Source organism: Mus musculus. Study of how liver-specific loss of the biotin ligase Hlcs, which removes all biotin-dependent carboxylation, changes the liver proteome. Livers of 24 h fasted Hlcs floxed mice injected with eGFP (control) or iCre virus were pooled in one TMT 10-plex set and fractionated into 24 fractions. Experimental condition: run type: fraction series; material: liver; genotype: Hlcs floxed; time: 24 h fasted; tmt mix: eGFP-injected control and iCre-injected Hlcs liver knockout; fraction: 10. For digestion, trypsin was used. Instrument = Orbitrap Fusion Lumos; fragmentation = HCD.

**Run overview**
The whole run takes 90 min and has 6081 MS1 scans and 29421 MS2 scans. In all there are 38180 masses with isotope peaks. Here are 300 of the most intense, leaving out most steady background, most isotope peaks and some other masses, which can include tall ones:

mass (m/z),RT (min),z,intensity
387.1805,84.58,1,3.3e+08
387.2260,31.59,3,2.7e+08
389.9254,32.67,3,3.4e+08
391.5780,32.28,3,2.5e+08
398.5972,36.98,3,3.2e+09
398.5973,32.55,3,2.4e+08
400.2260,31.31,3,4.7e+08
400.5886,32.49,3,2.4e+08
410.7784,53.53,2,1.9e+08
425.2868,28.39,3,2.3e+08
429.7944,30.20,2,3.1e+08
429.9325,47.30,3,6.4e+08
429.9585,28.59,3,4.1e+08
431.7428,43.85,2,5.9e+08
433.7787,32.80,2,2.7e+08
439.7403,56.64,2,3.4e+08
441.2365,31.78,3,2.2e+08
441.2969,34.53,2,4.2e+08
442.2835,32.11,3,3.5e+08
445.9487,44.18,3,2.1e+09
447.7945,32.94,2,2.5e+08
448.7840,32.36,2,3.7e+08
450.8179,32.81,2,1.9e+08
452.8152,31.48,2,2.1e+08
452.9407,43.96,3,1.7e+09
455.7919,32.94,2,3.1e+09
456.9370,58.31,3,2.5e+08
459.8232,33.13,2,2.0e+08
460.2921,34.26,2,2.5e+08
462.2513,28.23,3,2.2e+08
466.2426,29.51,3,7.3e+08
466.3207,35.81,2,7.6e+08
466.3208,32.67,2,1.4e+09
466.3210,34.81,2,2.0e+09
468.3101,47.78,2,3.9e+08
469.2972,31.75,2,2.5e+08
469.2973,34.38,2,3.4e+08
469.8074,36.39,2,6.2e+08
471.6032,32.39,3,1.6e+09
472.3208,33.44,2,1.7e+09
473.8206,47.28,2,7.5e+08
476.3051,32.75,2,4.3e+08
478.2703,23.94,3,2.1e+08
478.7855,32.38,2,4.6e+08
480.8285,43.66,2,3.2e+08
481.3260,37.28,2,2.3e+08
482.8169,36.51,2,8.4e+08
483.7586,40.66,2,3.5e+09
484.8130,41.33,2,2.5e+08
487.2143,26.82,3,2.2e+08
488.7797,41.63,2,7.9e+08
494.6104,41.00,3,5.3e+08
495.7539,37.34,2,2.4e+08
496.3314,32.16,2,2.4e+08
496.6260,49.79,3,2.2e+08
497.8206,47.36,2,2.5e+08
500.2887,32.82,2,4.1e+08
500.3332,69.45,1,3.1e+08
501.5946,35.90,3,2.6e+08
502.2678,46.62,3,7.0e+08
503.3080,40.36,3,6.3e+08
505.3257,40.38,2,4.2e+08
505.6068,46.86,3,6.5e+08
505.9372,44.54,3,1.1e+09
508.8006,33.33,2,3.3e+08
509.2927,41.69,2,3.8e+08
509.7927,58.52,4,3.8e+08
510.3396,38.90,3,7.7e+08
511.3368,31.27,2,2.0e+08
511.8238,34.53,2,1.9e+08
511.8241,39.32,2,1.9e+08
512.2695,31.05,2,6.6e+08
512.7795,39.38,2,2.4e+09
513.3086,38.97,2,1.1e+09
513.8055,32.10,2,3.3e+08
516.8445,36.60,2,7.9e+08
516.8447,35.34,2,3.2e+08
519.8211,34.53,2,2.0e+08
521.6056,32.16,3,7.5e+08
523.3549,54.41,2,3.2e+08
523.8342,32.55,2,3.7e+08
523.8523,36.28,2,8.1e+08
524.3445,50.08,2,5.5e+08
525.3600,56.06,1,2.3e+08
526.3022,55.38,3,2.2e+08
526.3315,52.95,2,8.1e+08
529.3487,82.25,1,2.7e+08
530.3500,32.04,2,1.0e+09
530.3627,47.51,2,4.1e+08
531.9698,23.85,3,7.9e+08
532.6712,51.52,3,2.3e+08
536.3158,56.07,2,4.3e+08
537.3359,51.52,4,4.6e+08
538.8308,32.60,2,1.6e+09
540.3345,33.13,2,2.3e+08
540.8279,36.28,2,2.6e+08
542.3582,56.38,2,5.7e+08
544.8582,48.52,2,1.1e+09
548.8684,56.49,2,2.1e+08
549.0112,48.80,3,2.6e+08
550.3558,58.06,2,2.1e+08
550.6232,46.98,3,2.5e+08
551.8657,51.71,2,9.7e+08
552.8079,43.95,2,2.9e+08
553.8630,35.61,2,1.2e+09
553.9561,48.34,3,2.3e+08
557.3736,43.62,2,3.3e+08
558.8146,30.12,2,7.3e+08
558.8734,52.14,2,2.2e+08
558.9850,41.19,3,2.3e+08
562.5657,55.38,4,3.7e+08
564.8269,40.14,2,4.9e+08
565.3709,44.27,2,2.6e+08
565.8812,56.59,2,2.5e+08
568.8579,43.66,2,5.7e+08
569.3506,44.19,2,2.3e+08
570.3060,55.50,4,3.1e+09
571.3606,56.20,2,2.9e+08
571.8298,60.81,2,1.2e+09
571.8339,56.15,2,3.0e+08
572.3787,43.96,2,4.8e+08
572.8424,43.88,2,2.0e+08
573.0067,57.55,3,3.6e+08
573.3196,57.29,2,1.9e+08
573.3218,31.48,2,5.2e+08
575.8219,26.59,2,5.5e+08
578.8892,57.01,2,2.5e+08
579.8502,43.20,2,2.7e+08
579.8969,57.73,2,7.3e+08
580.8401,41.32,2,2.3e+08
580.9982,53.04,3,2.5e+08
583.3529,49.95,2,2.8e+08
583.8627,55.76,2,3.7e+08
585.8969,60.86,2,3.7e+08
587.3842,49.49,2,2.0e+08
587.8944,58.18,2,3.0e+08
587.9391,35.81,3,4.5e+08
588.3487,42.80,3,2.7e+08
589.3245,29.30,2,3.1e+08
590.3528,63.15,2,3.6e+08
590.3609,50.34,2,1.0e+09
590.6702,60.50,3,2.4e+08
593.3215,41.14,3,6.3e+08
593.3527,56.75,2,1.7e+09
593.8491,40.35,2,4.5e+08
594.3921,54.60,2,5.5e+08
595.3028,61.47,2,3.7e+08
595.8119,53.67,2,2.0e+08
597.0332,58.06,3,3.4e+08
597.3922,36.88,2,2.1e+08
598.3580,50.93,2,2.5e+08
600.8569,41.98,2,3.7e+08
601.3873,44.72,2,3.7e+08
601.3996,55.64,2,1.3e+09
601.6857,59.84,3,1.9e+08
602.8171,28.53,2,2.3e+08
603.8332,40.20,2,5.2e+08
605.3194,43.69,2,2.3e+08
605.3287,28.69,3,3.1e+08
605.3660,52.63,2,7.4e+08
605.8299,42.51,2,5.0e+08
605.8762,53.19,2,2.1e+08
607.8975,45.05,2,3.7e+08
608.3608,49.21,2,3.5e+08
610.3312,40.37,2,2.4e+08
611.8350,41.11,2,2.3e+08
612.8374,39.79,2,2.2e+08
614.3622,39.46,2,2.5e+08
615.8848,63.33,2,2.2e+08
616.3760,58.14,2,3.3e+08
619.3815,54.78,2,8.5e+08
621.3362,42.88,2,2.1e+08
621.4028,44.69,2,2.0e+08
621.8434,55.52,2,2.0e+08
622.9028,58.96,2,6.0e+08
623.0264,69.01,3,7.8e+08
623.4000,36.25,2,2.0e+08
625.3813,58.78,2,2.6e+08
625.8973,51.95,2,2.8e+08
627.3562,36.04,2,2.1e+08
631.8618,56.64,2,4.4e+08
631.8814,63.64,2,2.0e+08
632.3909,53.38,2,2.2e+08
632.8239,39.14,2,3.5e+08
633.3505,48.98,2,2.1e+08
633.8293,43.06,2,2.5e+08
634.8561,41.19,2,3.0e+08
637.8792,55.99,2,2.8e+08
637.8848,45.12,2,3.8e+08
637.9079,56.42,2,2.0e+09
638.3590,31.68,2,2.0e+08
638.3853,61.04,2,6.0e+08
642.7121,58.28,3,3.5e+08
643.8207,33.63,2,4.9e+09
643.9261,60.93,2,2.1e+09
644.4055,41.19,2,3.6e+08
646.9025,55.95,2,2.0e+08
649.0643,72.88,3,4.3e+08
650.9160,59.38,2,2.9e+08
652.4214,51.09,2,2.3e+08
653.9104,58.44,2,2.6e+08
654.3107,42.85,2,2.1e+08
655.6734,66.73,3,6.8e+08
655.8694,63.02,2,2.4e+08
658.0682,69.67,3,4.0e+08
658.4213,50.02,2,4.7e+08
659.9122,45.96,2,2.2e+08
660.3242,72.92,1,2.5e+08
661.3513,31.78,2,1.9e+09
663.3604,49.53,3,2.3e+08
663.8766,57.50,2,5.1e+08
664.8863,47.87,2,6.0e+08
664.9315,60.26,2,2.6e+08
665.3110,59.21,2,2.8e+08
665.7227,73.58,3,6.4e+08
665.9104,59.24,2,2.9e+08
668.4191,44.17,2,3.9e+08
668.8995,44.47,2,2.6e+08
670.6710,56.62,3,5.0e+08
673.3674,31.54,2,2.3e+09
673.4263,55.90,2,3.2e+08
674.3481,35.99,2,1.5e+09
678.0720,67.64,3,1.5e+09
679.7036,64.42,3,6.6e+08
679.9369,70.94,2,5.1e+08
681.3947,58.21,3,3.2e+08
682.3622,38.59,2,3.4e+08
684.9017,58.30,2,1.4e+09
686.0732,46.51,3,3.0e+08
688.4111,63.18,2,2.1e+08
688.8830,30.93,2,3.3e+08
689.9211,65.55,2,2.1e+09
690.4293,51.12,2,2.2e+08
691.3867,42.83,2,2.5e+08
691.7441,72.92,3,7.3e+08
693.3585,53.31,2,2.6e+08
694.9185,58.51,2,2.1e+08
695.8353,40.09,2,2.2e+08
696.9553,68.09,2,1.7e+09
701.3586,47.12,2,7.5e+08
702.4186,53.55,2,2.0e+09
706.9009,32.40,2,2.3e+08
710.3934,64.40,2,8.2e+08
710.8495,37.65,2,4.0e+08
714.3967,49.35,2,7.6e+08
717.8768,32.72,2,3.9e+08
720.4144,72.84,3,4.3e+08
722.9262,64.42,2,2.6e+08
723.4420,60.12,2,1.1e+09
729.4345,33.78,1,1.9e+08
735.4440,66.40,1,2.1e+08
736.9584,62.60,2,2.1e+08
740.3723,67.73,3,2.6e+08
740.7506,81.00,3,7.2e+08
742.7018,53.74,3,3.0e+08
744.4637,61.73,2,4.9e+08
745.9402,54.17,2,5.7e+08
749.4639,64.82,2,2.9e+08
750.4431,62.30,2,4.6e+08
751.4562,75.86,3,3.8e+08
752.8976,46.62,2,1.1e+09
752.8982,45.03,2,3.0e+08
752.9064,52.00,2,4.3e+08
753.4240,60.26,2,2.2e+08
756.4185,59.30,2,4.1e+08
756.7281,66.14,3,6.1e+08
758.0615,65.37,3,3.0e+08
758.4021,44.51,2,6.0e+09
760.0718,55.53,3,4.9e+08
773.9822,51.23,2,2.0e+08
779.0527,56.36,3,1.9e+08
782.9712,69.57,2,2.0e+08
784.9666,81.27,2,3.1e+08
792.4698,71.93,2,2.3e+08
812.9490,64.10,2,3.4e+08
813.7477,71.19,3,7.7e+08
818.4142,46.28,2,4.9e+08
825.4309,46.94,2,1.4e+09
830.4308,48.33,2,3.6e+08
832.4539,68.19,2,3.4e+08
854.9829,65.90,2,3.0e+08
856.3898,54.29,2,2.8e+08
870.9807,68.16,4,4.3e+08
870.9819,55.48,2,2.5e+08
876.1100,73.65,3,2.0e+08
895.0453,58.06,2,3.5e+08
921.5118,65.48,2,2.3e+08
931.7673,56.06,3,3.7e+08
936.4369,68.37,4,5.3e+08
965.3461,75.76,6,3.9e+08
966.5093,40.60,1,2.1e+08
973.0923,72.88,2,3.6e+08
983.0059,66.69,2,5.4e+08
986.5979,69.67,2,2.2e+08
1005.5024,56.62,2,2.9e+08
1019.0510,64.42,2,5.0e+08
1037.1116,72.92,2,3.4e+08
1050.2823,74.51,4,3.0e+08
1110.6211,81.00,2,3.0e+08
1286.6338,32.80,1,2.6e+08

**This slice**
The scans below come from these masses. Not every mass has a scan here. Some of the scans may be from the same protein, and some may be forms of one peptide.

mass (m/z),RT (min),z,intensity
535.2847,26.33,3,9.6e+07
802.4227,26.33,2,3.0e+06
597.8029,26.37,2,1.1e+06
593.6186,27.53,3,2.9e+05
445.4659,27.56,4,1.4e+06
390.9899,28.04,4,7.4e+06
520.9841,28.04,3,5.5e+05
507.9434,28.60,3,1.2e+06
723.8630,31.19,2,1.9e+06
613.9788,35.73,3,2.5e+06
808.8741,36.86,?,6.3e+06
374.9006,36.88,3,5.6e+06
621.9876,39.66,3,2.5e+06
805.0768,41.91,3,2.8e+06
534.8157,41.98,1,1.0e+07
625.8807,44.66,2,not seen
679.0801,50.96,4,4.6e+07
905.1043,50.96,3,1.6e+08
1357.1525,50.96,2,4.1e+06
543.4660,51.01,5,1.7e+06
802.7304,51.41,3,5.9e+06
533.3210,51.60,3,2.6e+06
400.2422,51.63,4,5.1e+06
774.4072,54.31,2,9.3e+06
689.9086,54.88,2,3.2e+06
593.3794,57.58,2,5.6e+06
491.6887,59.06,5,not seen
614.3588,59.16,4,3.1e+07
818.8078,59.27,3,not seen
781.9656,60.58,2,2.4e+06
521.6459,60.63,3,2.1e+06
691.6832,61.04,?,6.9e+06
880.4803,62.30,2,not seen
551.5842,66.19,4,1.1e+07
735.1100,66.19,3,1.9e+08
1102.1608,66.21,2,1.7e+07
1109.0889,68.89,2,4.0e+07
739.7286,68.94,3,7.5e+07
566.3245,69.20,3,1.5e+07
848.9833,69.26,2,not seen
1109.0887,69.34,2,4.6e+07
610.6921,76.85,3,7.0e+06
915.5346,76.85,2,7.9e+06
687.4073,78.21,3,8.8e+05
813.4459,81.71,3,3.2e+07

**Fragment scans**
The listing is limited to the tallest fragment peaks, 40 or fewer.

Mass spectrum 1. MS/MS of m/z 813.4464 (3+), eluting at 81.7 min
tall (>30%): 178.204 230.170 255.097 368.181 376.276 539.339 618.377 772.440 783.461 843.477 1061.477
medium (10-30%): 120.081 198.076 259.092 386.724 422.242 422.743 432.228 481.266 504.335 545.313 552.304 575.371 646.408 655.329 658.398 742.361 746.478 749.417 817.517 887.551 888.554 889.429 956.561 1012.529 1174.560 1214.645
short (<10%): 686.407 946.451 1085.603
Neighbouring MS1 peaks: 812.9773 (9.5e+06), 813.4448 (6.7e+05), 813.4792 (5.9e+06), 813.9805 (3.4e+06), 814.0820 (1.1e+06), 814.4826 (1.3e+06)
Putative peptide: [TMT6plex]-SDLLNALEEVIDNPFYK[TMT6plex]
Confidence: very strong, 99%
Assigned peaks: {"376.276": "y1", "843.477": "b6", "230.170": "tag ion", "783.461": "y4", "772.440": "b5", "539.339": "y2", "545.313": "b3", "658.398": "b4", "432.228": "b2", "956.561": "b7", "120.081": "immonium F", "1214.645": "b9", "1012.529": "y6", "1085.603": "b8", "686.407": "y3"}
Further peaks fit a co-eluting peptide: [TMT6plex]-YFDSFGDLSSASAIMGNAK[TMT6plex], charge 3, m/z 813.75; its peaks: y4 618.377, b3 655.329, b4 742.361, y5 749.417, b5 889.429, b6 946.451, b7 1061.477, b8 1174.560

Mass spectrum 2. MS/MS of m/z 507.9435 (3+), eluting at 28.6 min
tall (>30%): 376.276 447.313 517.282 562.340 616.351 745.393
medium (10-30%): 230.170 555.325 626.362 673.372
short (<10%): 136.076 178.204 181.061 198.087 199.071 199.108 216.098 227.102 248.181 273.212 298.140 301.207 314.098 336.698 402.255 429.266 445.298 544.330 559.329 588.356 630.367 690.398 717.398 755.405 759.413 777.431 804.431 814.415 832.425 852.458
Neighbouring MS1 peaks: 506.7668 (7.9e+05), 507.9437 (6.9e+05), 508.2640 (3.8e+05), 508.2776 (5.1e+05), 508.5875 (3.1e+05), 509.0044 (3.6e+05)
Putative peptide: [TMT6plex]-ATDVESQDAK[TMT6plex]
Confidence: very strong, 99%
Assigned peaks: {"517.282": "b3", "616.351": "b4", "562.340": "y3", "447.313": "y2", "745.393": "b5", "376.276": "y1", "230.170": "tag ion", "673.372": "y4-NH3", "717.398": "a5", "777.431": "y5", "216.098": "int SQ", "690.398": "y4", "588.356": "a4", "336.698": "y4-H2O^2", "814.415": "b6-H2O", "301.207": "b1", "832.425": "b6", "198.087": "int SQ-H2O", "273.212": "a1", "544.330": "y3-H2O", "402.255": "b2", "759.413": "y5-H2O", "804.431": "a6"}

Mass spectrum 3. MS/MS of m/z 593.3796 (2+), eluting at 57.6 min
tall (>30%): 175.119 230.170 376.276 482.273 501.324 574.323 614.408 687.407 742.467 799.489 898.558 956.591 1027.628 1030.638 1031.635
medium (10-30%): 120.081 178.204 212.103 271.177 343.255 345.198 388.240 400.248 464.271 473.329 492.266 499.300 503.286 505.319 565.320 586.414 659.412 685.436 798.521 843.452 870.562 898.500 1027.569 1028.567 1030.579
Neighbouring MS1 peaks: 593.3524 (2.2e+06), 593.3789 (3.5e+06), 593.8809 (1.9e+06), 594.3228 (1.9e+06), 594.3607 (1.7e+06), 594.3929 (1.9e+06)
Putative peptide: [TMT6plex]-GTLIQGVLR
Confidence: very strong, 99%
Assigned peaks: {"799.489": "b6", "175.119": "y1", "230.170": "tag ion", "501.324": "b3", "614.408": "b4", "898.558": "b7", "742.467": "b5", "271.177": "y2-NH3", "870.562": "a7", "388.240": "b2", "473.329": "a3", "685.436": "y6", "798.521": "y7", "586.414": "a4"}
Further peaks fit a co-eluting peptide: [TMT6plex]-LC[Carbamidomethyl]AIPNLR, charge 2, m/z 593.35; its peaks: y4 499.300, b2 503.286, b3 574.323, b4 687.407, y7 843.452, b6 898.500

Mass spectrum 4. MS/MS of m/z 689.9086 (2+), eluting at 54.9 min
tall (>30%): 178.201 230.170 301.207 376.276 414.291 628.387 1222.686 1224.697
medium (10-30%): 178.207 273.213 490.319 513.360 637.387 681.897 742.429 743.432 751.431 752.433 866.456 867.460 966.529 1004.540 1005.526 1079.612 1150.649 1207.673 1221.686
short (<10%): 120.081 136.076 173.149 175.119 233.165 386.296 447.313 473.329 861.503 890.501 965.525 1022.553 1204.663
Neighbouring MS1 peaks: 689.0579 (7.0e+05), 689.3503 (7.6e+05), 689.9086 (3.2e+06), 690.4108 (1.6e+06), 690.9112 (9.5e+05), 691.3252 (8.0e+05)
Putative peptide: [TMT6plex]-ALVDNFNK[TMT6plex]
Confidence: very strong, 99%
Assigned peaks: {"230.170": "tag ion", "301.207": "b1", "376.276": "y1", "628.387": "b4", "414.291": "b2", "751.431": "y4", "490.319": "y2", "273.213": "a1", "513.360": "b3", "866.456": "y5", "637.387": "y3", "742.429": "b5", "120.081": "immonium F", "386.296": "a2", "965.525": "y6"}

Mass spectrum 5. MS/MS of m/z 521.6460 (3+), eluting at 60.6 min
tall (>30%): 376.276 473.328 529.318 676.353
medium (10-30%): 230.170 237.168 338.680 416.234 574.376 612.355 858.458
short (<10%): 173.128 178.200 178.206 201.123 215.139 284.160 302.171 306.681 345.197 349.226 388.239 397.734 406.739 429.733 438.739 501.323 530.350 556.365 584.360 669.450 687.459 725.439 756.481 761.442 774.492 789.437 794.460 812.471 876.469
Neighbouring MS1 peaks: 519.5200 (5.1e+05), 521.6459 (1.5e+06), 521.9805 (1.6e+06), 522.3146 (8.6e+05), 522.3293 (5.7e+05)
Putative peptide: [TMT6plex]-DALM[Oxidation]ISLTPK[TMT6plex]
Confidence: very strong, 99%
Assigned peaks: {"473.328": "y2", "529.318": "b3", "676.353": "b4", "376.276": "y1", "612.355": "b4-CH4SO", "416.234": "b2", "574.376": "y3", "230.170": "tag ion", "237.168": "y2^2", "858.458": "b6-H2O", "876.469": "b6", "687.459": "y4", "789.437": "b5", "501.323": "a3", "812.471": "b6-CH4SO", "774.492": "y5", "725.439": "b5-CH4SO", "345.197": "b1", "173.128": "int IS-CO", "388.239": "a2", "556.365": "y3-H2O", "201.123": "int IS", "302.171": "int SLT", "756.481": "y5-H2O", "669.450": "y4-H2O", "761.442": "a5", "215.139": "int LT", "284.160": "int SLT-H2O"}

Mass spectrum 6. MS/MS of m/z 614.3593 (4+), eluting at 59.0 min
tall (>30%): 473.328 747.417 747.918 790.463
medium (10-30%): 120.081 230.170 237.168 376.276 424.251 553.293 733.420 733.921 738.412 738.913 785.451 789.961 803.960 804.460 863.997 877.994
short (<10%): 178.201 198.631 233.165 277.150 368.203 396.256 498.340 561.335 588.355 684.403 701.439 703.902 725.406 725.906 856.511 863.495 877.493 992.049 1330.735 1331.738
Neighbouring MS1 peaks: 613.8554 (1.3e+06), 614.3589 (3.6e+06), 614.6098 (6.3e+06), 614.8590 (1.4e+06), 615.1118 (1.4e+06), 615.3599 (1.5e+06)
Putative peptide: [TMT6plex]-GHEVTVLRPSTSIFLDPK[TMT6plex]
Confidence: very strong, 99%
Assigned peaks: {"473.328": "y2", "747.918": "b12^2 13C", "747.417": "b12^2", "120.081": "immonium F", "804.460": "b13^2 13C", "376.276": "y1", "803.960": "b13^2", "738.913": "b12-H2O^2 13C", "877.994": "b14^2 13C", "237.168": "y2^2", "230.170": "tag ion", "738.412": "b12-H2O^2", "553.293": "b3", "424.251": "b2", "588.355": "y3", "877.493": "b14^2", "277.150": "b3^2", "703.902": "b11^2", "561.335": "b8^2", "368.203": "b5-H2O^2", "701.439": "y4", "396.256": "a2"}

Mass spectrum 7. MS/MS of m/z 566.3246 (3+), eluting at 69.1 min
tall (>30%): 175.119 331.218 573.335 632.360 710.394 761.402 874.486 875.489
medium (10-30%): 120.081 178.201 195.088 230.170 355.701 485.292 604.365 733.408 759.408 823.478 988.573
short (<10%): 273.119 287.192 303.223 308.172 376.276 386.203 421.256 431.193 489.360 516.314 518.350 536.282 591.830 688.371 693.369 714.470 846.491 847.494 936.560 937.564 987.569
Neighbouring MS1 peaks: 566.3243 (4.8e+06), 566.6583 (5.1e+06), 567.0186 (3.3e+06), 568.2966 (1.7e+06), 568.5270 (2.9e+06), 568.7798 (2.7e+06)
Putative peptide: [TMT6plex]-TPGFEIIHGLLDR
Confidence: very strong, 99%
Assigned peaks: {"761.402": "b5", "573.335": "y5", "710.394": "y6", "875.489": "b6 13C", "874.486": "b6", "175.119": "y1", "331.218": "b1", "632.360": "b4", "485.292": "b3", "355.701": "y6^2", "823.478": "y7", "120.081": "immonium F", "733.408": "a5", "230.170": "tag ion", "604.365": "a4", "195.088": "int HG", "308.172": "int IHG", "987.569": "b7", "431.193": "int PGFE", "847.494": "a6 13C", "846.491": "a6", "516.314": "y4", "303.223": "a1", "937.564": "y8 13C", "936.560": "y8", "273.119": "y2-NH3", "421.256": "int IIHG", "693.369": "y6-NH3", "386.203": "y3-NH3"}

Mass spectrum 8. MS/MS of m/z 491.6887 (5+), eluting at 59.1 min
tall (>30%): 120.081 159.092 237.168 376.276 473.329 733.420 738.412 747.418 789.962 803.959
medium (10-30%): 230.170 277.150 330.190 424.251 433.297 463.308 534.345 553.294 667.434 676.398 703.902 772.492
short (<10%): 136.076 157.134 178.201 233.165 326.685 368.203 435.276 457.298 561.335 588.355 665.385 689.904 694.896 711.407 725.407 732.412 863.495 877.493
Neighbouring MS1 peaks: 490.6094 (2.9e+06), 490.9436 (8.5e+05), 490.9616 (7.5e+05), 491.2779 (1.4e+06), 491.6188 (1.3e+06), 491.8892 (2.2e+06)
The same neutral mass as scan 6, at another charge and at about the same time. Shared peaks include scan 6's b11^2, b12^2, b13^2, b14^2, y1, y2, y2^2 and y3.
Putative peptide: [TMT6plex]-GHEVTVLRPSTSIFLDPK[TMT6plex]
Confidence: very strong, 99%
Assigned peaks: {"473.329": "y2", "747.418": "b12^2", "376.276": "y1", "120.081": "immonium F", "738.412": "b12-H2O^2", "237.168": "y2^2", "803.959": "b13^2", "230.170": "tag ion", "553.294": "b3", "424.251": "b2", "277.150": "b3^2", "703.902": "b11^2", "877.493": "b14^2", "561.335": "b8^2", "368.203": "b5-H2O^2", "588.355": "y3", "694.896": "b11-H2O^2", "326.685": "b4^2"}

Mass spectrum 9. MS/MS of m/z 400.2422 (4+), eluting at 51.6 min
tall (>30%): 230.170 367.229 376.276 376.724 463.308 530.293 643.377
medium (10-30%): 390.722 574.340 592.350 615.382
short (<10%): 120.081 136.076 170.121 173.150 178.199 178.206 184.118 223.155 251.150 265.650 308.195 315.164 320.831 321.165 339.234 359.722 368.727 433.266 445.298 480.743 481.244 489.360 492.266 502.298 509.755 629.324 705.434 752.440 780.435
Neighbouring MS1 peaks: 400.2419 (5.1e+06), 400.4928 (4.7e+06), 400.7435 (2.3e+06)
Putative peptide: [TMT6plex]-HYLHIIESK[TMT6plex]
Confidence: very strong, 99%
Assigned peaks: {"643.377": "b3", "530.293": "b2", "376.276": "y1", "463.308": "y2", "367.229": "b1", "230.170": "tag ion", "592.350": "y3", "390.722": "b4^2", "574.340": "y3-H2O", "615.382": "a3", "780.435": "b4", "136.076": "immonium Y", "502.298": "a2", "223.155": "y2-H2O^2", "752.440": "a4", "339.234": "a1", "251.150": "int LH", "265.650": "b2^2", "184.118": "b1^2", "705.434": "y4", "445.298": "y2-H2O"}

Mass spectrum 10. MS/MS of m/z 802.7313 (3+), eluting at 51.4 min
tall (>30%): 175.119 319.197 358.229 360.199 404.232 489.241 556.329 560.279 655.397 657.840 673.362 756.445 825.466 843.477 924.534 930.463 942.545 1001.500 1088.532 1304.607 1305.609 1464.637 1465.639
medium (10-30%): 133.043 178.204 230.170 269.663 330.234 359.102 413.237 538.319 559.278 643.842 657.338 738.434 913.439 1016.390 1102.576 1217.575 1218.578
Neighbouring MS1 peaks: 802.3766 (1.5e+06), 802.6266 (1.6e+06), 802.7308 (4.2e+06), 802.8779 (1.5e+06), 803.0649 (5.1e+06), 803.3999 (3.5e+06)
Putative peptide: [TMT6plex]-QPTVTSVC[Carbamidomethyl]SESAQELAEGQR
Confidence: very strong, 99%
Assigned peaks: {"825.466": "b6-H2O", "843.477": "b6", "655.397": "b4", "360.199": "y3", "560.279": "y5", "358.229": "b1", "942.545": "b7", "1088.532": "y10", "673.362": "y6", "756.445": "b5", "930.463": "y8", "556.329": "b3", "1001.500": "y9", "1305.609": "y12 13C", "489.241": "y4", "1304.607": "y12", "1465.639": "y13 13C", "924.534": "b7-H2O", "1464.637": "y13", "175.119": "y1", "1102.576": "b8", "133.043": "immonium C(cam)", "1218.578": "y11 13C", "1217.575": "y11", "913.439": "y8-NH3", "738.434": "b5-H2O", "538.319": "b3-H2O", "230.170": "tag ion", "330.234": "a1"}

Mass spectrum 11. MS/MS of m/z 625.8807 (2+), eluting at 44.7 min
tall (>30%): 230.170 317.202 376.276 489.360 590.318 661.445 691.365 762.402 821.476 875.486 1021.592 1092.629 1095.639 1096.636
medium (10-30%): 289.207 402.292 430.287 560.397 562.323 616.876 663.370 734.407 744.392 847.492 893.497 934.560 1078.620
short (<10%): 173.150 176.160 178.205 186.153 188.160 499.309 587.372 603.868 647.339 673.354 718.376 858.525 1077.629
Putative peptide: [TMT6plex]-SLC[Carbamidomethyl]TAIK[TMT6plex]
Confidence: very strong, 99%
Assigned peaks: {"230.170": "tag ion", "762.402": "b5", "376.276": "y1", "317.202": "b1", "875.486": "b6", "691.365": "b4", "489.360": "y2", "821.476": "y5", "661.445": "y4", "590.318": "b3", "560.397": "y3", "430.287": "b2", "934.560": "y6", "734.407": "a5", "402.292": "a2", "562.323": "a3", "289.207": "a1", "663.370": "a4", "616.876": "precursor-H2O^2", "744.392": "b5-H2O", "847.492": "a6", "673.354": "b4-H2O"}

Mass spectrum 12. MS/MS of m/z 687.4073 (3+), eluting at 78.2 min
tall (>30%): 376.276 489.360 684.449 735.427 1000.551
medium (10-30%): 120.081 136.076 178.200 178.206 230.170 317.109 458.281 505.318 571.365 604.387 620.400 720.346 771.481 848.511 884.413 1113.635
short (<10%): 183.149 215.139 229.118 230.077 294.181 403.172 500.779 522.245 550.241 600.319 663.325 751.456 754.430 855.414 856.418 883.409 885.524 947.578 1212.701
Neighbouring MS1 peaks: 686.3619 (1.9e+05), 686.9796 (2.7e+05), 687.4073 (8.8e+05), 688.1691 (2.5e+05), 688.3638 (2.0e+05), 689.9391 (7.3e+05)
Putative peptide: [TMT6plex]-LDILSNDLVIN[Deamidated]MLK[TMT6plex]
Confidence: very strong, 99%
Assigned peaks: {"1000.551": "b7", "735.427": "y4", "376.276": "y1", "684.449": "b4", "489.360": "y2", "848.511": "y5", "571.365": "b3", "1113.635": "b8", "620.400": "y3", "230.170": "tag ion", "458.281": "b2", "771.481": "b5", "317.109": "int SND", "1212.701": "b9", "885.524": "b6", "947.578": "y6", "230.077": "int ND", "229.118": "int DI"}

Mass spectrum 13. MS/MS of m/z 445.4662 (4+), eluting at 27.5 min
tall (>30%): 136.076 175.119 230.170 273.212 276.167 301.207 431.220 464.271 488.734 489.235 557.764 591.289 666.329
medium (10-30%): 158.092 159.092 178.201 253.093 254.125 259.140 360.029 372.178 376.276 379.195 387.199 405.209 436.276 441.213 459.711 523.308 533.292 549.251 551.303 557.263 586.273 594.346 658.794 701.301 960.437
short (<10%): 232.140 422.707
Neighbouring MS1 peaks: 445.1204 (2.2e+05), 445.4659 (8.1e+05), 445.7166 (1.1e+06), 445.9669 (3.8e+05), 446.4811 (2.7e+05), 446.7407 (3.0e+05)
Putative peptide: [TMT6plex]-AYSDHDNRWETR
Confidence: very strong, 99%
Assigned peaks: {"666.329": "b4", "301.207": "b1", "276.167": "y2", "136.076": "immonium Y", "431.220": "y6^2", "464.271": "b2", "230.170": "tag ion", "175.119": "y1", "273.212": "a1", "591.289": "y4", "488.734": "y7^2", "253.093": "int DH", "586.273": "b8-NH3^2", "159.092": "immonium W", "405.209": "y3", "551.303": "b3", "436.276": "a2", "557.263": "y8^2", "533.292": "b3-H2O", "158.092": "y1-NH3", "259.140": "y2-NH3", "459.711": "b6^2", "441.213": "precursor-NH3^4", "387.199": "y3-H2O", "523.308": "a3", "422.707": "y6-NH3^2"}

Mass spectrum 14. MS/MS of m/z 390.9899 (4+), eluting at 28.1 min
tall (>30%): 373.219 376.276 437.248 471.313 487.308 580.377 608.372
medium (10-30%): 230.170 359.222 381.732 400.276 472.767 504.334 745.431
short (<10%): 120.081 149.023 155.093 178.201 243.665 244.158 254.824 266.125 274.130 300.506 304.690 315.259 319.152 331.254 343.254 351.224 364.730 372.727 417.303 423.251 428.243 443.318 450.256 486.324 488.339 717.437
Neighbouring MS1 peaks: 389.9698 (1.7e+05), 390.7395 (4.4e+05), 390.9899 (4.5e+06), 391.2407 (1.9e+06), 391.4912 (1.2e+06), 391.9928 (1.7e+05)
Putative peptide: [TMT6plex]-LGAHHQALQK[TMT6plex]
Confidence: very strong, 99%
Assigned peaks: {"608.372": "b4", "376.276": "y1", "487.308": "y2-NH3", "437.248": "b6^2", "471.313": "b3", "580.377": "a4", "373.219": "b5^2", "504.334": "y2", "230.170": "tag ion", "472.767": "b7^2", "400.276": "b2", "745.431": "b5", "266.125": "int HQ", "443.318": "a3", "343.254": "b1", "428.243": "b6-H2O^2", "486.324": "y2-H2O", "304.690": "b4^2", "717.437": "a5", "315.259": "a1", "244.158": "y2-NH3^2"}

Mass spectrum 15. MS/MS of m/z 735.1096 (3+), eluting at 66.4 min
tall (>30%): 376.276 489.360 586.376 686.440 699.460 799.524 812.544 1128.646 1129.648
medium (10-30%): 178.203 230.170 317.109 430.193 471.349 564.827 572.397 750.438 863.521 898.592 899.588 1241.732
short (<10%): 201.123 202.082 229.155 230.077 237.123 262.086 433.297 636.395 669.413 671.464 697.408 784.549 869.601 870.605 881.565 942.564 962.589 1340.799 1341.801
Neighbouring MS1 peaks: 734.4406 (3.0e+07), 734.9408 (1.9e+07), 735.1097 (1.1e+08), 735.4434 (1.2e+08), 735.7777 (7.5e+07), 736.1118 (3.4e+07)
Putative peptide: K[TMT6plex]LDILSNDLVINM[Oxidation]LK[TMT6plex]
Confidence: very strong, 98%
Assigned peaks: {"586.376": "b3", "699.460": "b4", "376.276": "y1", "686.440": "y4-CH4SO", "799.524": "y5-CH4SO", "812.544": "b5", "489.360": "y2", "1129.648": "b8 13C", "1128.646": "b8", "230.170": "tag ion", "750.438": "y4", "317.109": "int SND", "863.521": "y5", "572.397": "y3-CH4SO", "899.588": "y6-CH4SO 13C", "898.592": "y6-CH4SO", "430.193": "int LSND", "1241.732": "b9", "564.827": "b8^2", "471.349": "b2", "201.123": "int LS", "636.395": "y3", "202.082": "int SN", "1341.801": "b10 13C", "784.549": "a5", "881.565": "b6-H2O", "230.077": "int ND", "671.464": "a4", "962.589": "y6", "1340.799": "b10", "262.086": "int NM[Oxidation]"}

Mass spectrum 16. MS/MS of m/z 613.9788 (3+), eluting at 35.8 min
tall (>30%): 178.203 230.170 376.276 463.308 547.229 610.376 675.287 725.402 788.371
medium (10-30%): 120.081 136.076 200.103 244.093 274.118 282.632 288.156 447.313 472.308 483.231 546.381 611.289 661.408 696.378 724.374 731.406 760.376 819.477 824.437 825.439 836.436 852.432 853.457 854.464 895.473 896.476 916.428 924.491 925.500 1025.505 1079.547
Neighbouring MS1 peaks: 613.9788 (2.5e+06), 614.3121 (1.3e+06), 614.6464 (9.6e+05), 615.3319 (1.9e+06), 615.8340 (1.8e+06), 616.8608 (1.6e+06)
Putative peptide: RM[Oxidation]QDQLQAQDFSK[TMT6plex]
Confidence: very strong, 99%
Assigned peaks: {"463.308": "y2", "376.276": "y1", "675.287": "b5", "230.170": "tag ion", "610.376": "y3", "725.402": "y4", "547.229": "b4", "788.371": "b6", "483.231": "b4-CH4SO", "611.289": "b5-CH4SO", "120.081": "immonium F", "852.432": "b7-CH4SO", "836.436": "y5-NH3", "724.374": "b6-CH4SO", "925.500": "y6 13C", "853.457": "y5", "924.491": "y6", "244.093": "int QD", "760.376": "y11-NH3^2", "274.118": "b4^2", "916.428": "b7", "200.103": "int QA"}

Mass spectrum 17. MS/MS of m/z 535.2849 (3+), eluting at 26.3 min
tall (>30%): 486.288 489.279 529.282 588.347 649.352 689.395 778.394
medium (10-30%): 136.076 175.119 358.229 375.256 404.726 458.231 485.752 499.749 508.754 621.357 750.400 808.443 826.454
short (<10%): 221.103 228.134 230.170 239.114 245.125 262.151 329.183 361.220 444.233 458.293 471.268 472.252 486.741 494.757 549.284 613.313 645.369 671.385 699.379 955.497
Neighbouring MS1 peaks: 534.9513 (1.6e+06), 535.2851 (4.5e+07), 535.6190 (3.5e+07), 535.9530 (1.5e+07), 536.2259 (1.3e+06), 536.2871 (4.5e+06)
Putative peptide: [TMT6plex]-QQYEHTVQVSR
Confidence: very strong, 99%
Assigned peaks: {"778.394": "b4", "689.395": "y6", "486.288": "b2", "588.347": "y5", "649.352": "b3", "489.279": "y4", "529.282": "precursor-H2O^3", "750.400": "a4", "458.231": "b5^2", "826.454": "y7", "136.076": "immonium Y", "358.229": "b1", "499.749": "b6-H2O^2", "621.357": "a3", "404.726": "y7-H2O^2", "508.754": "b6^2", "175.119": "y1", "808.443": "y7-H2O", "361.220": "y3", "671.385": "y6-H2O", "955.497": "y8", "228.134": "int VQ", "472.252": "y4-NH3", "458.293": "a2", "245.125": "y2-NH3", "221.103": "int HT-H2O", "613.313": "b8-H2O^2", "471.268": "y4-H2O", "239.114": "int HT", "549.284": "b7-H2O^2", "329.183": "int TVQ", "262.151": "y2", "230.170": "tag ion"}

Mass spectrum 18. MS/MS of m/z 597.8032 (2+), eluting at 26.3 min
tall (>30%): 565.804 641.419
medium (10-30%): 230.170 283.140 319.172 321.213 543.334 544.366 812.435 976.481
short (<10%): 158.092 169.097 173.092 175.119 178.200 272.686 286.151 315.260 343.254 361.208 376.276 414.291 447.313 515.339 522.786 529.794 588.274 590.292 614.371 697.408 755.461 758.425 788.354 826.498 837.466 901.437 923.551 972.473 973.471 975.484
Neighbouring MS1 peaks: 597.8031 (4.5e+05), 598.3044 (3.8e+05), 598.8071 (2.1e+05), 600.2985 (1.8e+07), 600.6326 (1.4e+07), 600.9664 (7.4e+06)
Putative peptide: [TMT6plex]-LAEAM[Oxidation]DSGR
Confidence: very strong, 99%
Assigned peaks: {"565.804": "precursor-CH4SO^2", "319.172": "y3", "812.435": "b6-CH4SO", "230.170": "tag ion", "543.334": "b3", "614.371": "b4", "788.354": "y8-CH4SO", "343.254": "b1", "175.119": "y1", "414.291": "b2", "588.274": "y6-CH4SO", "515.339": "a3", "315.260": "a1", "158.092": "y1-NH3", "697.408": "b5-CH4SO"}

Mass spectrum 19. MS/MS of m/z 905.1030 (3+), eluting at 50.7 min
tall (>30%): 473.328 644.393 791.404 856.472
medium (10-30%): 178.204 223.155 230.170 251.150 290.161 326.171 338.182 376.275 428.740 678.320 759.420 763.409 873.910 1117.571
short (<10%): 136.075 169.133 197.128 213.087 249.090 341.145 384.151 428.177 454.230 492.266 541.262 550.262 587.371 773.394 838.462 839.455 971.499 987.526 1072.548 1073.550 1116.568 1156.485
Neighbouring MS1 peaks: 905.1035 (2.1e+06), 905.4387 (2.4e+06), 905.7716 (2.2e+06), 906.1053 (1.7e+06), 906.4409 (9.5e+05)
Putative peptide: HISPDQLPVEYGGTM[Oxidation]TDPDGNPK[TMT6plex]
Confidence: very strong, 99%
Assigned peaks: {"473.328": "y2", "856.472": "y6", "644.393": "y4", "791.404": "b7", "678.320": "b6", "759.420": "y5", "223.155": "a2", "763.409": "a7", "428.740": "y6^2", "230.170": "tag ion", "251.150": "b2", "376.275": "y1", "326.171": "int PVE", "1117.571": "b10 13C", "338.182": "b3", "1116.568": "b10", "341.145": "int PDQ", "169.133": "int PV-CO", "971.499": "y7", "136.075": "immonium Y", "197.128": "int PV", "428.177": "int SPDQ", "838.462": "y6-H2O", "587.371": "y3", "384.151": "int PDGN", "987.526": "b9", "213.087": "int PD", "249.090": "int TM[Oxidation]", "550.262": "b5", "773.394": "b7-H2O", "454.230": "int PDQL", "1072.548": "y8"}

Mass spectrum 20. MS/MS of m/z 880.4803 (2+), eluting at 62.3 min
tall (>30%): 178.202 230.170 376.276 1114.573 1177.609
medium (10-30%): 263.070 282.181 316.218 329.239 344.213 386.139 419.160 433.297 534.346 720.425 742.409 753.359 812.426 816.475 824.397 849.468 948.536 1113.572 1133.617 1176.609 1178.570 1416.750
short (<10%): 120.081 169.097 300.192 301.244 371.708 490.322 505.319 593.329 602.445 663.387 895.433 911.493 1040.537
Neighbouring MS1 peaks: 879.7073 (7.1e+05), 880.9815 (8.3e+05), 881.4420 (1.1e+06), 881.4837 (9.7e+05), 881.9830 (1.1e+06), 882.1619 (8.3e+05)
Putative peptide: [TMT6plex]-NPWGQVEWTGK[TMT6plex]
Confidence: very strong, 99%
Assigned peaks: {"230.170": "tag ion", "376.276": "y1", "344.213": "b1", "720.425": "y4", "1416.750": "y10", "849.468": "y5", "1133.617": "y8", "534.346": "y3", "433.297": "y2", "316.218": "a1", "948.536": "y6", "812.426": "b5", "911.493": "b6", "1040.537": "b7"}

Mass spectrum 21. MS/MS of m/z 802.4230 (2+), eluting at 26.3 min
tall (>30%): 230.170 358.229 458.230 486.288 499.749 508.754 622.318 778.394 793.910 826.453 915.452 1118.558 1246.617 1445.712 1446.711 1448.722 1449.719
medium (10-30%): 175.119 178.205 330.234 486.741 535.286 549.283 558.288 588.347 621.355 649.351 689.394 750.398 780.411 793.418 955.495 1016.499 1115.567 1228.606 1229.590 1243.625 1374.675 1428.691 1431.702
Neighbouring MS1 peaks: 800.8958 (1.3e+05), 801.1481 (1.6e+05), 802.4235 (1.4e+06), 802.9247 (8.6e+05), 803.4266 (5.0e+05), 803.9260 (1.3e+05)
Same neutral mass as scan 17, at another charge and at about the same time. Recurring here: scan 17's b4, b5^2, b6^2, y1, y5, y6, y7 and y8.
Putative peptide: [TMT6plex]-QQYEHTVQVSR
Confidence: very strong, 99%
Assigned peaks: {"778.394": "b4", "826.453": "y7", "230.170": "tag ion", "1118.558": "y9", "1246.617": "y10", "358.229": "b1", "508.754": "b6^2", "793.910": "precursor-NH3^2", "499.749": "b6-H2O^2", "486.288": "b2", "458.230": "b5^2", "622.318": "b8^2", "915.452": "b5", "793.418": "precursor-H2O^2", "330.234": "a1", "955.495": "y8", "549.283": "b7-H2O^2", "175.119": "y1", "689.394": "y6", "649.351": "b3", "1016.499": "b6", "1228.606": "y10-H2O", "621.355": "a3", "750.398": "a4", "1229.590": "y10-NH3", "588.347": "y5", "1243.625": "b8", "1115.567": "b7", "558.288": "b7^2"}

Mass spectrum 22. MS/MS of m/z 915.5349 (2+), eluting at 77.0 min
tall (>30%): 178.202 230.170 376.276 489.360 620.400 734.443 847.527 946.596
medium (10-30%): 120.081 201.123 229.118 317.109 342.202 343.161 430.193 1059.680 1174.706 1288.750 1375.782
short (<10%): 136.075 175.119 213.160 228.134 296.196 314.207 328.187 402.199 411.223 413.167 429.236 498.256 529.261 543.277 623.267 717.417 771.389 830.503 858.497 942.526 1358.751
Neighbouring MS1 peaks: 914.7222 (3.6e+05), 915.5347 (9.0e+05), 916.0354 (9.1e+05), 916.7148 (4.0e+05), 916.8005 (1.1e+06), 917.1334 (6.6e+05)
Compared with scan 12, the neutral mass is about 230.14 Da lighter. The peaks in common include scan 12's y1, y2 and y3.
Putative peptide: LDILSNDLVINMLK[TMT6plex]
Confidence: very strong, 99%
Assigned peaks: {"847.527": "y5", "376.276": "y1", "734.443": "y4", "489.360": "y2", "946.596": "y6", "230.170": "tag ion", "620.400": "y3", "342.202": "b3", "229.118": "b2", "430.193": "int LSND", "1375.782": "y10", "201.123": "a2", "317.109": "int SND", "1059.680": "y7", "1174.706": "y8", "1288.750": "y9", "343.161": "int NDL", "771.389": "b7", "717.417": "y4-NH3", "228.134": "int IN", "328.187": "int DLV", "1358.751": "y10-NH3", "213.160": "int LV", "830.503": "y5-NH3", "314.207": "a3", "429.236": "int DILS"}

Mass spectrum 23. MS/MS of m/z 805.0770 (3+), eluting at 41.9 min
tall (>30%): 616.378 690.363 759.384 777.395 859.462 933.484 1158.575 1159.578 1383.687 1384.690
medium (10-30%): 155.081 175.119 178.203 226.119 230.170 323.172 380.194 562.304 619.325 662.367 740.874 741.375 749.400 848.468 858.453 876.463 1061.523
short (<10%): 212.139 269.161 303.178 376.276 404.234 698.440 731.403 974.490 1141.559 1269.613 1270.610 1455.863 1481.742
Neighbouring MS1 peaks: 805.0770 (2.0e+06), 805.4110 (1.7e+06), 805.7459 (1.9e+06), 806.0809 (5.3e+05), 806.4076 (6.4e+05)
Putative peptide: [TMT6plex]-SSGTGASVGPPQPSDQDTLVQR
Confidence: very strong, 99%
Assigned peaks: {"1159.578": "y10 13C", "1158.575": "y10", "777.395": "b7", "933.484": "b9", "1384.690": "y12 13C", "690.363": "b6", "616.378": "y5", "859.462": "y7", "759.384": "b7-H2O", "1383.687": "y12", "619.325": "b5", "876.463": "b8", "741.375": "y13^2 13C", "848.468": "a8", "749.400": "a7", "226.119": "int PQ", "230.170": "tag ion", "323.172": "int PPQ", "858.453": "b8-H2O", "662.367": "a6", "1061.523": "y9", "155.081": "int GP", "740.874": "y13^2", "175.119": "y1", "380.194": "int GPPQ", "562.304": "b4", "1270.610": "y11-NH3 13C", "303.178": "y2", "974.490": "y8", "1269.613": "y11-NH3", "1141.559": "y10-NH3", "731.403": "y6", "404.234": "b2"}

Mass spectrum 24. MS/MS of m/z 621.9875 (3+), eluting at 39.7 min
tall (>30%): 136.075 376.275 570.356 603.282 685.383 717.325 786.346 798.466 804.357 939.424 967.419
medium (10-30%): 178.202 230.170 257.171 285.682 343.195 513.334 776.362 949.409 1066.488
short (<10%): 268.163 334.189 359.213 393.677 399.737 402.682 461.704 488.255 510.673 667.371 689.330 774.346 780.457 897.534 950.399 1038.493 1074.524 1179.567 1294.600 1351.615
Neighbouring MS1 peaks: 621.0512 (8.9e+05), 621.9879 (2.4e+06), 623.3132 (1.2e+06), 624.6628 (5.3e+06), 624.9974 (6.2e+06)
Putative peptide: [TMT6plex]-EEDNSYVIN[Deamidated]GHK[TMT6plex]
Confidence: very strong, 99%
Assigned peaks: {"804.357": "b5", "967.419": "b6", "136.075": "immonium Y", "376.275": "y1", "685.383": "y4", "570.356": "y3", "717.325": "b4", "786.346": "b5-H2O", "798.466": "y5", "603.282": "b3", "939.424": "a6", "1066.488": "b7", "230.170": "tag ion", "776.362": "a5", "257.171": "y2^2", "343.195": "y4^2", "513.334": "y2", "949.409": "b6-H2O", "285.682": "y3^2", "399.737": "y5^2", "488.255": "b2", "897.534": "y6", "359.213": "b1", "1038.493": "a7", "667.371": "y4-H2O", "1294.600": "b9", "950.399": "b6-NH3", "1179.567": "b8", "1351.615": "b10", "689.330": "a4"}

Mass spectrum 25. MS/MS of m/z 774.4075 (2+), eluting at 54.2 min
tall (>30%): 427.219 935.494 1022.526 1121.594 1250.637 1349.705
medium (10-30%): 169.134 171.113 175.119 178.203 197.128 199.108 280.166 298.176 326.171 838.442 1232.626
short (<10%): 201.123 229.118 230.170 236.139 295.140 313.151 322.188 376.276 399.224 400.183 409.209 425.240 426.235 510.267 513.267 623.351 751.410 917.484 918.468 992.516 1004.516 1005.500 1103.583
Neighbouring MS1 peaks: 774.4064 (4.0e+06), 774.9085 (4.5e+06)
Putative peptide: TPVEVSPSQLSTFR
Confidence: very strong, 99%
Assigned peaks: {"1022.526": "y9", "935.494": "y8", "1250.637": "y11", "1121.594": "y10", "1349.705": "y12", "427.219": "b4", "326.171": "int PVE", "298.176": "b3", "169.134": "int PV-CO", "199.108": "b2", "171.113": "a2", "197.128": "int PV", "1232.626": "y11-H2O", "838.442": "y7", "280.166": "b3-H2O", "175.119": "y1", "229.118": "int VE", "313.151": "int PSQ", "1004.516": "y9-H2O", "918.468": "y8-NH3", "201.123": "int LS", "510.267": "y4", "623.351": "y5", "917.484": "y8-H2O", "399.224": "a4", "426.235": "int PSQL", "409.209": "b4-H2O", "425.240": "int PVEV", "1005.500": "y9-NH3", "513.267": "int PSQLS", "295.140": "int PSQ-H2O", "1103.583": "y10-H2O", "751.410": "y6", "400.183": "int SPSQ", "322.188": "y2"}

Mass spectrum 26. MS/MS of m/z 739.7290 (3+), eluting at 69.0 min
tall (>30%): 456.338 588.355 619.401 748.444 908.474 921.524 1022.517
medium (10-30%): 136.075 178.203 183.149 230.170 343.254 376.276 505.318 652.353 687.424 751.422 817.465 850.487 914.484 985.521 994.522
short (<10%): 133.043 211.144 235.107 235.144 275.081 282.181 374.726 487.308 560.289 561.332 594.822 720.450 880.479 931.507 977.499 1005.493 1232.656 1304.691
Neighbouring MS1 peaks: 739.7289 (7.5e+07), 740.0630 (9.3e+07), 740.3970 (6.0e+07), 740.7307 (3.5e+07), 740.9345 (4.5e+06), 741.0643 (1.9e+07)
Putative peptide: [TMT6plex]-LLYEC[Carbamidomethyl]NPIAYVM[Oxidation]EK[TMT6plex]
Confidence: very strong, 99%
Assigned peaks: {"1022.517": "b6", "748.444": "b4", "588.355": "y3-CH4SO", "619.401": "b3", "921.524": "y6-CH4SO", "456.338": "b2", "908.474": "b5", "850.487": "y5-CH4SO", "652.353": "y3", "505.318": "y2", "183.149": "int PI-CO", "376.276": "y1", "687.424": "y4-CH4SO", "230.170": "tag ion", "136.075": "immonium Y", "343.254": "b1", "994.522": "a6", "914.484": "y5", "985.521": "y6", "751.422": "y4", "1005.493": "b6-NH3", "880.479": "a5", "275.081": "int C[Carbamidomethyl]N", "282.181": "int PIA", "720.450": "a4", "211.144": "int PI", "133.043": "immonium C(cam)", "487.308": "y2-H2O", "1232.656": "b8", "235.107": "int AY"}

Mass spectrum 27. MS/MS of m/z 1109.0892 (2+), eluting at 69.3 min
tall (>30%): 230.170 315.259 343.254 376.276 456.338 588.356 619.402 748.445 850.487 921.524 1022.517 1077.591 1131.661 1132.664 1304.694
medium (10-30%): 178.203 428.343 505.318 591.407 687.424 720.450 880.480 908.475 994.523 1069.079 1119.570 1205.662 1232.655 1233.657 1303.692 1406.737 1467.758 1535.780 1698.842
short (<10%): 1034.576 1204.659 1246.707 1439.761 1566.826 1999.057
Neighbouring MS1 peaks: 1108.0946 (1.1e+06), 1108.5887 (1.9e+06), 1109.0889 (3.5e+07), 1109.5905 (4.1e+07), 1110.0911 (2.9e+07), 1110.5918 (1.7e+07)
Same neutral mass as scan 26, at another charge and at about the same time. Recurring here: scan 26's b2, b3, b4, b5, b6, b8, y1 and y2.
Putative peptide: [TMT6plex]-LLYEC[Carbamidomethyl]NPIAYVM[Oxidation]EK[TMT6plex]
Confidence: very strong, 99%
Assigned peaks: {"230.170": "tag ion", "343.254": "b1", "1022.517": "b6", "456.338": "b2", "588.356": "y3-CH4SO", "748.445": "b4", "619.402": "b3", "1132.664": "y8-CH4SO 13C", "1131.661": "y8-CH4SO", "315.259": "a1", "921.524": "y6-CH4SO", "376.276": "y1", "850.487": "y5-CH4SO", "908.475": "b5", "687.424": "y4-CH4SO", "1233.657": "b8 13C", "505.318": "y2", "1303.692": "b9", "1232.655": "b8", "994.523": "a6", "880.480": "a5", "720.450": "a4", "1119.570": "b7", "591.407": "a3", "428.343": "a2", "1205.662": "a8 13C", "1204.659": "a8"}

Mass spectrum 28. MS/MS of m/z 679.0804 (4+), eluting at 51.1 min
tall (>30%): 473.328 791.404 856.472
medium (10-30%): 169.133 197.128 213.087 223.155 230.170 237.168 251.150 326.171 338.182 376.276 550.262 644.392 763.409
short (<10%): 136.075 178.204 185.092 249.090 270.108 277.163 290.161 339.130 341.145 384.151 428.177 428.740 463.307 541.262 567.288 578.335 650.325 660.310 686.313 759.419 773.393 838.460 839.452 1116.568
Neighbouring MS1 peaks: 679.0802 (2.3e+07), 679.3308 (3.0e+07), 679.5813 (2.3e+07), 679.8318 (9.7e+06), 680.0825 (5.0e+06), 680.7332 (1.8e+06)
The same neutral mass as scan 19, in a different charge state and at about the same time. Shared peaks include that scan's b7, b10, y1, y2, y4, y5, y6 and y6^2.
Putative peptide: HISPDQLPVEYGGTM[Oxidation]TDPDGNPK[TMT6plex]
Confidence: strong, 90%
Assigned peaks: {"473.328": "y2", "856.472": "y6", "791.404": "b7", "376.276": "y1", "644.392": "y4", "326.171": "int PVE", "237.168": "y2^2", "169.133": "int PV-CO", "251.150": "b2", "230.170": "tag ion", "197.128": "int PV", "763.409": "a7", "213.087": "int PD", "338.182": "b3", "550.262": "b5", "223.155": "a2", "136.075": "immonium Y", "1116.568": "b10", "759.419": "y5", "384.151": "int PDGN", "341.145": "int PDQ", "428.177": "int SPDQ", "838.460": "y6-H2O", "660.310": "b6-H2O", "428.740": "y6^2", "249.090": "int TM[Oxidation]", "185.092": "int SP", "773.393": "b7-H2O", "839.452": "y6-NH3", "270.108": "int PDG"}

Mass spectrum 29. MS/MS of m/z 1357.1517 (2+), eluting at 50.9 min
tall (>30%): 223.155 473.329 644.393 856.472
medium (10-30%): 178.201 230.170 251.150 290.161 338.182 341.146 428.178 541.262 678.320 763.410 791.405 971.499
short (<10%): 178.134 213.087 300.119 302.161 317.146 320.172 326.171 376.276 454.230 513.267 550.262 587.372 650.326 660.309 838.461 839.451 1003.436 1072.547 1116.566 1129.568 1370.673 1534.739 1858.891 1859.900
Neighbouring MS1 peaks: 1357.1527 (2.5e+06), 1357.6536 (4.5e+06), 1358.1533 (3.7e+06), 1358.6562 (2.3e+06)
Same neutral mass as scan 19, at another charge and at about the same time. Recurring here: that scan's b10, y1, y2, y3, y4, y6, y7 and y8.
Putative peptide: HISPDQLPVEYGGTM[Oxidation]TDPDGNPK[TMT6plex]
Confidence: very strong, 99%
Assigned peaks: {"473.329": "y2", "856.472": "y6", "644.393": "y4", "223.155": "a2", "251.150": "b2", "341.146": "int PDQ", "791.405": "b7", "230.170": "tag ion", "678.320": "b6", "763.410": "a7", "428.178": "int SPDQ", "338.182": "b3", "971.499": "y7", "376.276": "y1", "454.230": "int PDQL", "326.171": "int PVE", "1859.900": "y16-CH4SO 13C", "1370.673": "y12-CH4SO", "550.262": "b5", "320.172": "b3-H2O", "587.372": "y3", "213.087": "int PD", "660.309": "b6-H2O", "300.119": "int SPD", "1072.547": "y8", "838.461": "y6-H2O", "650.326": "a6", "839.451": "y6-NH3", "1858.891": "y16-CH4SO", "1116.566": "b10"}

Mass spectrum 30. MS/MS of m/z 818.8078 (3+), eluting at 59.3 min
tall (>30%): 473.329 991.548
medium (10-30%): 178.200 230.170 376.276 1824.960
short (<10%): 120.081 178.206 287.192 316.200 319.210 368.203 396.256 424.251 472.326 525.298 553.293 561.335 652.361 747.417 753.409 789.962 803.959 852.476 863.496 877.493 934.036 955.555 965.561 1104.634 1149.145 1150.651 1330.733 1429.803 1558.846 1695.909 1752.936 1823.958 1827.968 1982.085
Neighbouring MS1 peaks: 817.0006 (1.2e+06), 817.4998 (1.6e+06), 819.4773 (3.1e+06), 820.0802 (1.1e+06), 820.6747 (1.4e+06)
The same neutral mass as scan 8, at another charge and at about the same time. Recurring here: scan 8's b2, b3, b8^2, b12^2, b13^2, b14^2, y1 and y2.
Putative peptide: [TMT6plex]-GHEVTVLRPSTSIFLDPK[TMT6plex]
Confidence: very strong, 99%
Assigned peaks: {"473.329": "y2", "991.548": "b16^2", "230.170": "tag ion", "376.276": "y1", "1104.634": "b8-NH3", "553.293": "b3", "877.493": "b14^2", "852.476": "b6", "424.251": "b2", "803.959": "b13^2", "1982.085": "b16", "561.335": "b8^2", "753.409": "b5", "287.192": "b1", "652.361": "b4", "747.417": "b12^2", "965.561": "b7", "934.036": "b15^2", "368.203": "b5-H2O^2", "396.256": "a2", "525.298": "a3", "120.081": "immonium F"}

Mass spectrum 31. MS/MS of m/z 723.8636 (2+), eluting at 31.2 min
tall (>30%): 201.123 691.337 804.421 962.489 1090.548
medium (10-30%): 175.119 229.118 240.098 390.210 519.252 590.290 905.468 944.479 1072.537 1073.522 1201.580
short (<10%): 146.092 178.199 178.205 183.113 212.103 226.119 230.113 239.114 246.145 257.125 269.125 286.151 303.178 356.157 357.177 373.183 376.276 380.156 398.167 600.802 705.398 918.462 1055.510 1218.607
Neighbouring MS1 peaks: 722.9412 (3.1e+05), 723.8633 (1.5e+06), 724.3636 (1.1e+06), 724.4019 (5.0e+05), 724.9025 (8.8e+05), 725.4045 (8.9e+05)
Putative peptide: DLQQGTLTAESQR
Confidence: very strong, 99%
Assigned peaks: {"962.489": "y9", "201.123": "a2", "1090.548": "y10", "691.337": "y6", "804.421": "y7", "590.290": "y5", "905.468": "y8", "390.210": "y3", "1073.522": "y10-NH3", "229.118": "b2", "1072.537": "y10-H2O", "175.119": "y1", "944.479": "y9-H2O", "519.252": "y4", "1201.580": "y11-NH3", "600.802": "y11-H2O^2", "357.177": "b3", "257.125": "int QQ", "1218.607": "y11", "373.183": "y3-NH3", "286.151": "y2-NH3", "303.178": "y2"}

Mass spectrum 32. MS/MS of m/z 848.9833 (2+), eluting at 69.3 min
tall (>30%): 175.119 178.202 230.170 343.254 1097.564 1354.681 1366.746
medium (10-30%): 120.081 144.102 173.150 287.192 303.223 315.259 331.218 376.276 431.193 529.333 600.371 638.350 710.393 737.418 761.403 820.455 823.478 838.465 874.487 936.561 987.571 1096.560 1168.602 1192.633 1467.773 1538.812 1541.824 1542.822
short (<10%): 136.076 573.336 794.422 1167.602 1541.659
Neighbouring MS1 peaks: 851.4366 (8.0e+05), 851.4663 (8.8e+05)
Same neutral mass as scan 7, at another charge and at about the same time. Recurring here: scan 7's b5, b6, b7, y1, y5, y6, y7 and y8.
Putative peptide: [TMT6plex]-TPGFEIIHGLLDR
Confidence: very strong, 99%
Assigned peaks: {"230.170": "tag ion", "1366.746": "y12", "175.119": "y1", "331.218": "b1", "303.223": "a1", "761.403": "b5", "120.081": "immonium F", "874.487": "b6", "987.571": "b7", "431.193": "int PGFE", "710.393": "y6", "936.561": "y8", "823.478": "y7", "573.336": "y5"}

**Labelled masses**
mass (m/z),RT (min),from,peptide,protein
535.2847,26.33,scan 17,[TMT6plex]-QQYEHTVQVSR,Sec14l2
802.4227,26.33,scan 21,[TMT6plex]-QQYEHTVQVSR,Sec14l2
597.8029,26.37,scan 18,[TMT6plex]-LAEAM[Oxidation]DSGR,Prodh2
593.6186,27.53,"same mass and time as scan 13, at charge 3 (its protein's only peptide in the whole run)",[TMT6plex]-AYSDHDNRWETR,Ccdc9 (rests on one peptide)
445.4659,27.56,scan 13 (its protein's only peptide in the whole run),[TMT6plex]-AYSDHDNRWETR,Ccdc9 (rests on one peptide)
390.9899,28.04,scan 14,[TMT6plex]-LGAHHQALQK[TMT6plex],Ca5a
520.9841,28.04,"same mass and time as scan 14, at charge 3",[TMT6plex]-LGAHHQALQK[TMT6plex],Ca5a
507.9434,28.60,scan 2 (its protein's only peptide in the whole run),[TMT6plex]-ATDVESQDAK[TMT6plex],Znf830 (rests on one peptide)
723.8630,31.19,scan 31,DLQQGTLTAESQR,Urad
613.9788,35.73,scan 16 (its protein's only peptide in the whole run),RM[Oxidation]QDQLQAQDFSK[TMT6plex],Ehd3 (rests on one peptide)
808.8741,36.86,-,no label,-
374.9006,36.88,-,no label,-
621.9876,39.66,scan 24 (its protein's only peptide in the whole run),[TMT6plex]-EEDNSYVIN[Deamidated]GHK[TMT6plex],Acad12 (rests on one peptide)
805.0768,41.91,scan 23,[TMT6plex]-SSGTGASVGPPQPSDQDTLVQR,Pdlim5
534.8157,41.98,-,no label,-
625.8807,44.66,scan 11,[TMT6plex]-SLC[Carbamidomethyl]TAIK[TMT6plex],Fbp1
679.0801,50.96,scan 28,HISPDQLPVEYGGTM[Oxidation]TDPDGNPK[TMT6plex],Sec14l2
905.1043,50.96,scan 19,HISPDQLPVEYGGTM[Oxidation]TDPDGNPK[TMT6plex],Sec14l2
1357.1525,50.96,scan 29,HISPDQLPVEYGGTM[Oxidation]TDPDGNPK[TMT6plex],Sec14l2
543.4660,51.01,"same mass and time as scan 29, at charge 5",HISPDQLPVEYGGTM[Oxidation]TDPDGNPK[TMT6plex],Sec14l2
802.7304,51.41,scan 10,[TMT6plex]-QPTVTSVC[Carbamidomethyl]SESAQELAEGQR,Pdlim5
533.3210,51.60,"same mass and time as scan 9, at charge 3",[TMT6plex]-HYLHIIESK[TMT6plex],Farsb
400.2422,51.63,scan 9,[TMT6plex]-HYLHIIESK[TMT6plex],Farsb
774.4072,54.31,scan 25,TPVEVSPSQLSTFR,Ca5a
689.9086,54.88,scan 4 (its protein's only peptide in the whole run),[TMT6plex]-ALVDNFNK[TMT6plex],Creld1 (rests on one peptide)
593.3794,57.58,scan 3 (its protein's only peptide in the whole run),[TMT6plex]-GTLIQGVLR,Dis3l2 (rests on one peptide)
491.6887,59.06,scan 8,[TMT6plex]-GHEVTVLRPSTSIFLDPK[TMT6plex],Ugt2b36
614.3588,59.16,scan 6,[TMT6plex]-GHEVTVLRPSTSIFLDPK[TMT6plex],Ugt2b36
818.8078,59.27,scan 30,[TMT6plex]-GHEVTVLRPSTSIFLDPK[TMT6plex],Ugt2b36
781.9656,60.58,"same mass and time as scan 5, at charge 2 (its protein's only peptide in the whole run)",[TMT6plex]-DALM[Oxidation]ISLTPK[TMT6plex],Ig gamma-3 chain C region (P03987) (rests on one peptide)
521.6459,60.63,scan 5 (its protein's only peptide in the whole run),[TMT6plex]-DALM[Oxidation]ISLTPK[TMT6plex],Ig gamma-3 chain C region (P03987) (rests on one peptide)
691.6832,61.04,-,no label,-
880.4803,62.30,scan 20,[TMT6plex]-NPWGQVEWTGK[TMT6plex],Capn2
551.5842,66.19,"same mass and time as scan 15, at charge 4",K[TMT6plex]LDILSNDLVINM[Oxidation]LK[TMT6plex],Fbp1
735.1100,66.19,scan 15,K[TMT6plex]LDILSNDLVINM[Oxidation]LK[TMT6plex],Fbp1
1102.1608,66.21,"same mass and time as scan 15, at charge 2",K[TMT6plex]LDILSNDLVINM[Oxidation]LK[TMT6plex],Fbp1
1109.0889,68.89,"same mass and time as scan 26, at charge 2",[TMT6plex]-LLYEC[Carbamidomethyl]NPIAYVM[Oxidation]EK[TMT6plex],Fbp1
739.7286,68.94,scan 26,[TMT6plex]-LLYEC[Carbamidomethyl]NPIAYVM[Oxidation]EK[TMT6plex],Fbp1
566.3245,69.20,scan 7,[TMT6plex]-TPGFEIIHGLLDR,Farsb
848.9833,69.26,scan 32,[TMT6plex]-TPGFEIIHGLLDR,Farsb
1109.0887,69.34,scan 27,[TMT6plex]-LLYEC[Carbamidomethyl]NPIAYVM[Oxidation]EK[TMT6plex],Fbp1
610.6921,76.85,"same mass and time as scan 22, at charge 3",LDILSNDLVINMLK[TMT6plex],Fbp1
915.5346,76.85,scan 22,LDILSNDLVINMLK[TMT6plex],Fbp1
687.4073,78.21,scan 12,[TMT6plex]-LDILSNDLVIN[Deamidated]MLK[TMT6plex],Fbp1
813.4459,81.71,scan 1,[TMT6plex]-SDLLNALEEVIDNPFYK[TMT6plex],Ugt2b36

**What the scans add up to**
- Scans 1, 6, 8 and 30: 2 peptides of UDP-glucuronosyltransferase (Ugt2b36, Q3UEP4). These scans cover residues 50-67 and 424-440 of its 530 residues.
- Scans 7, 9 and 32: 2 peptides of Phenylalanine--tRNA ligase beta subunit (Farsb, Q9WUA2). These scans cover residues 209-217 and 505-517 of its 589 residues.
- Scans 10 and 23: 2 peptides of PDZ and LIM domain protein 5 (Pdlim5, Q8CI51). These scans cover residues 206-225 and 381-402 of its 591 residues.
- Scans 11, 12, 15, 22, 26 and 27: 4 peptides of Fructose-1,6-bisphosphatase 1 (Fbp1, Q9QXD6). These scans cover residues 37-43, 73-87 and 278-291 of its 338 residues.
- Scans 14 and 25: 2 peptides of Carbonic anhydrase 5A, mitochondrial (Ca5a, P23589). These scans cover residues 180-189 and 244-257 of its 299 residues.
- Scans 17, 19, 21, 28 and 29: 2 peptides of SEC14-like protein 2 (Sec14l2, Q99J08). These scans cover residues 231-253 and 276-286 of its 403 residues.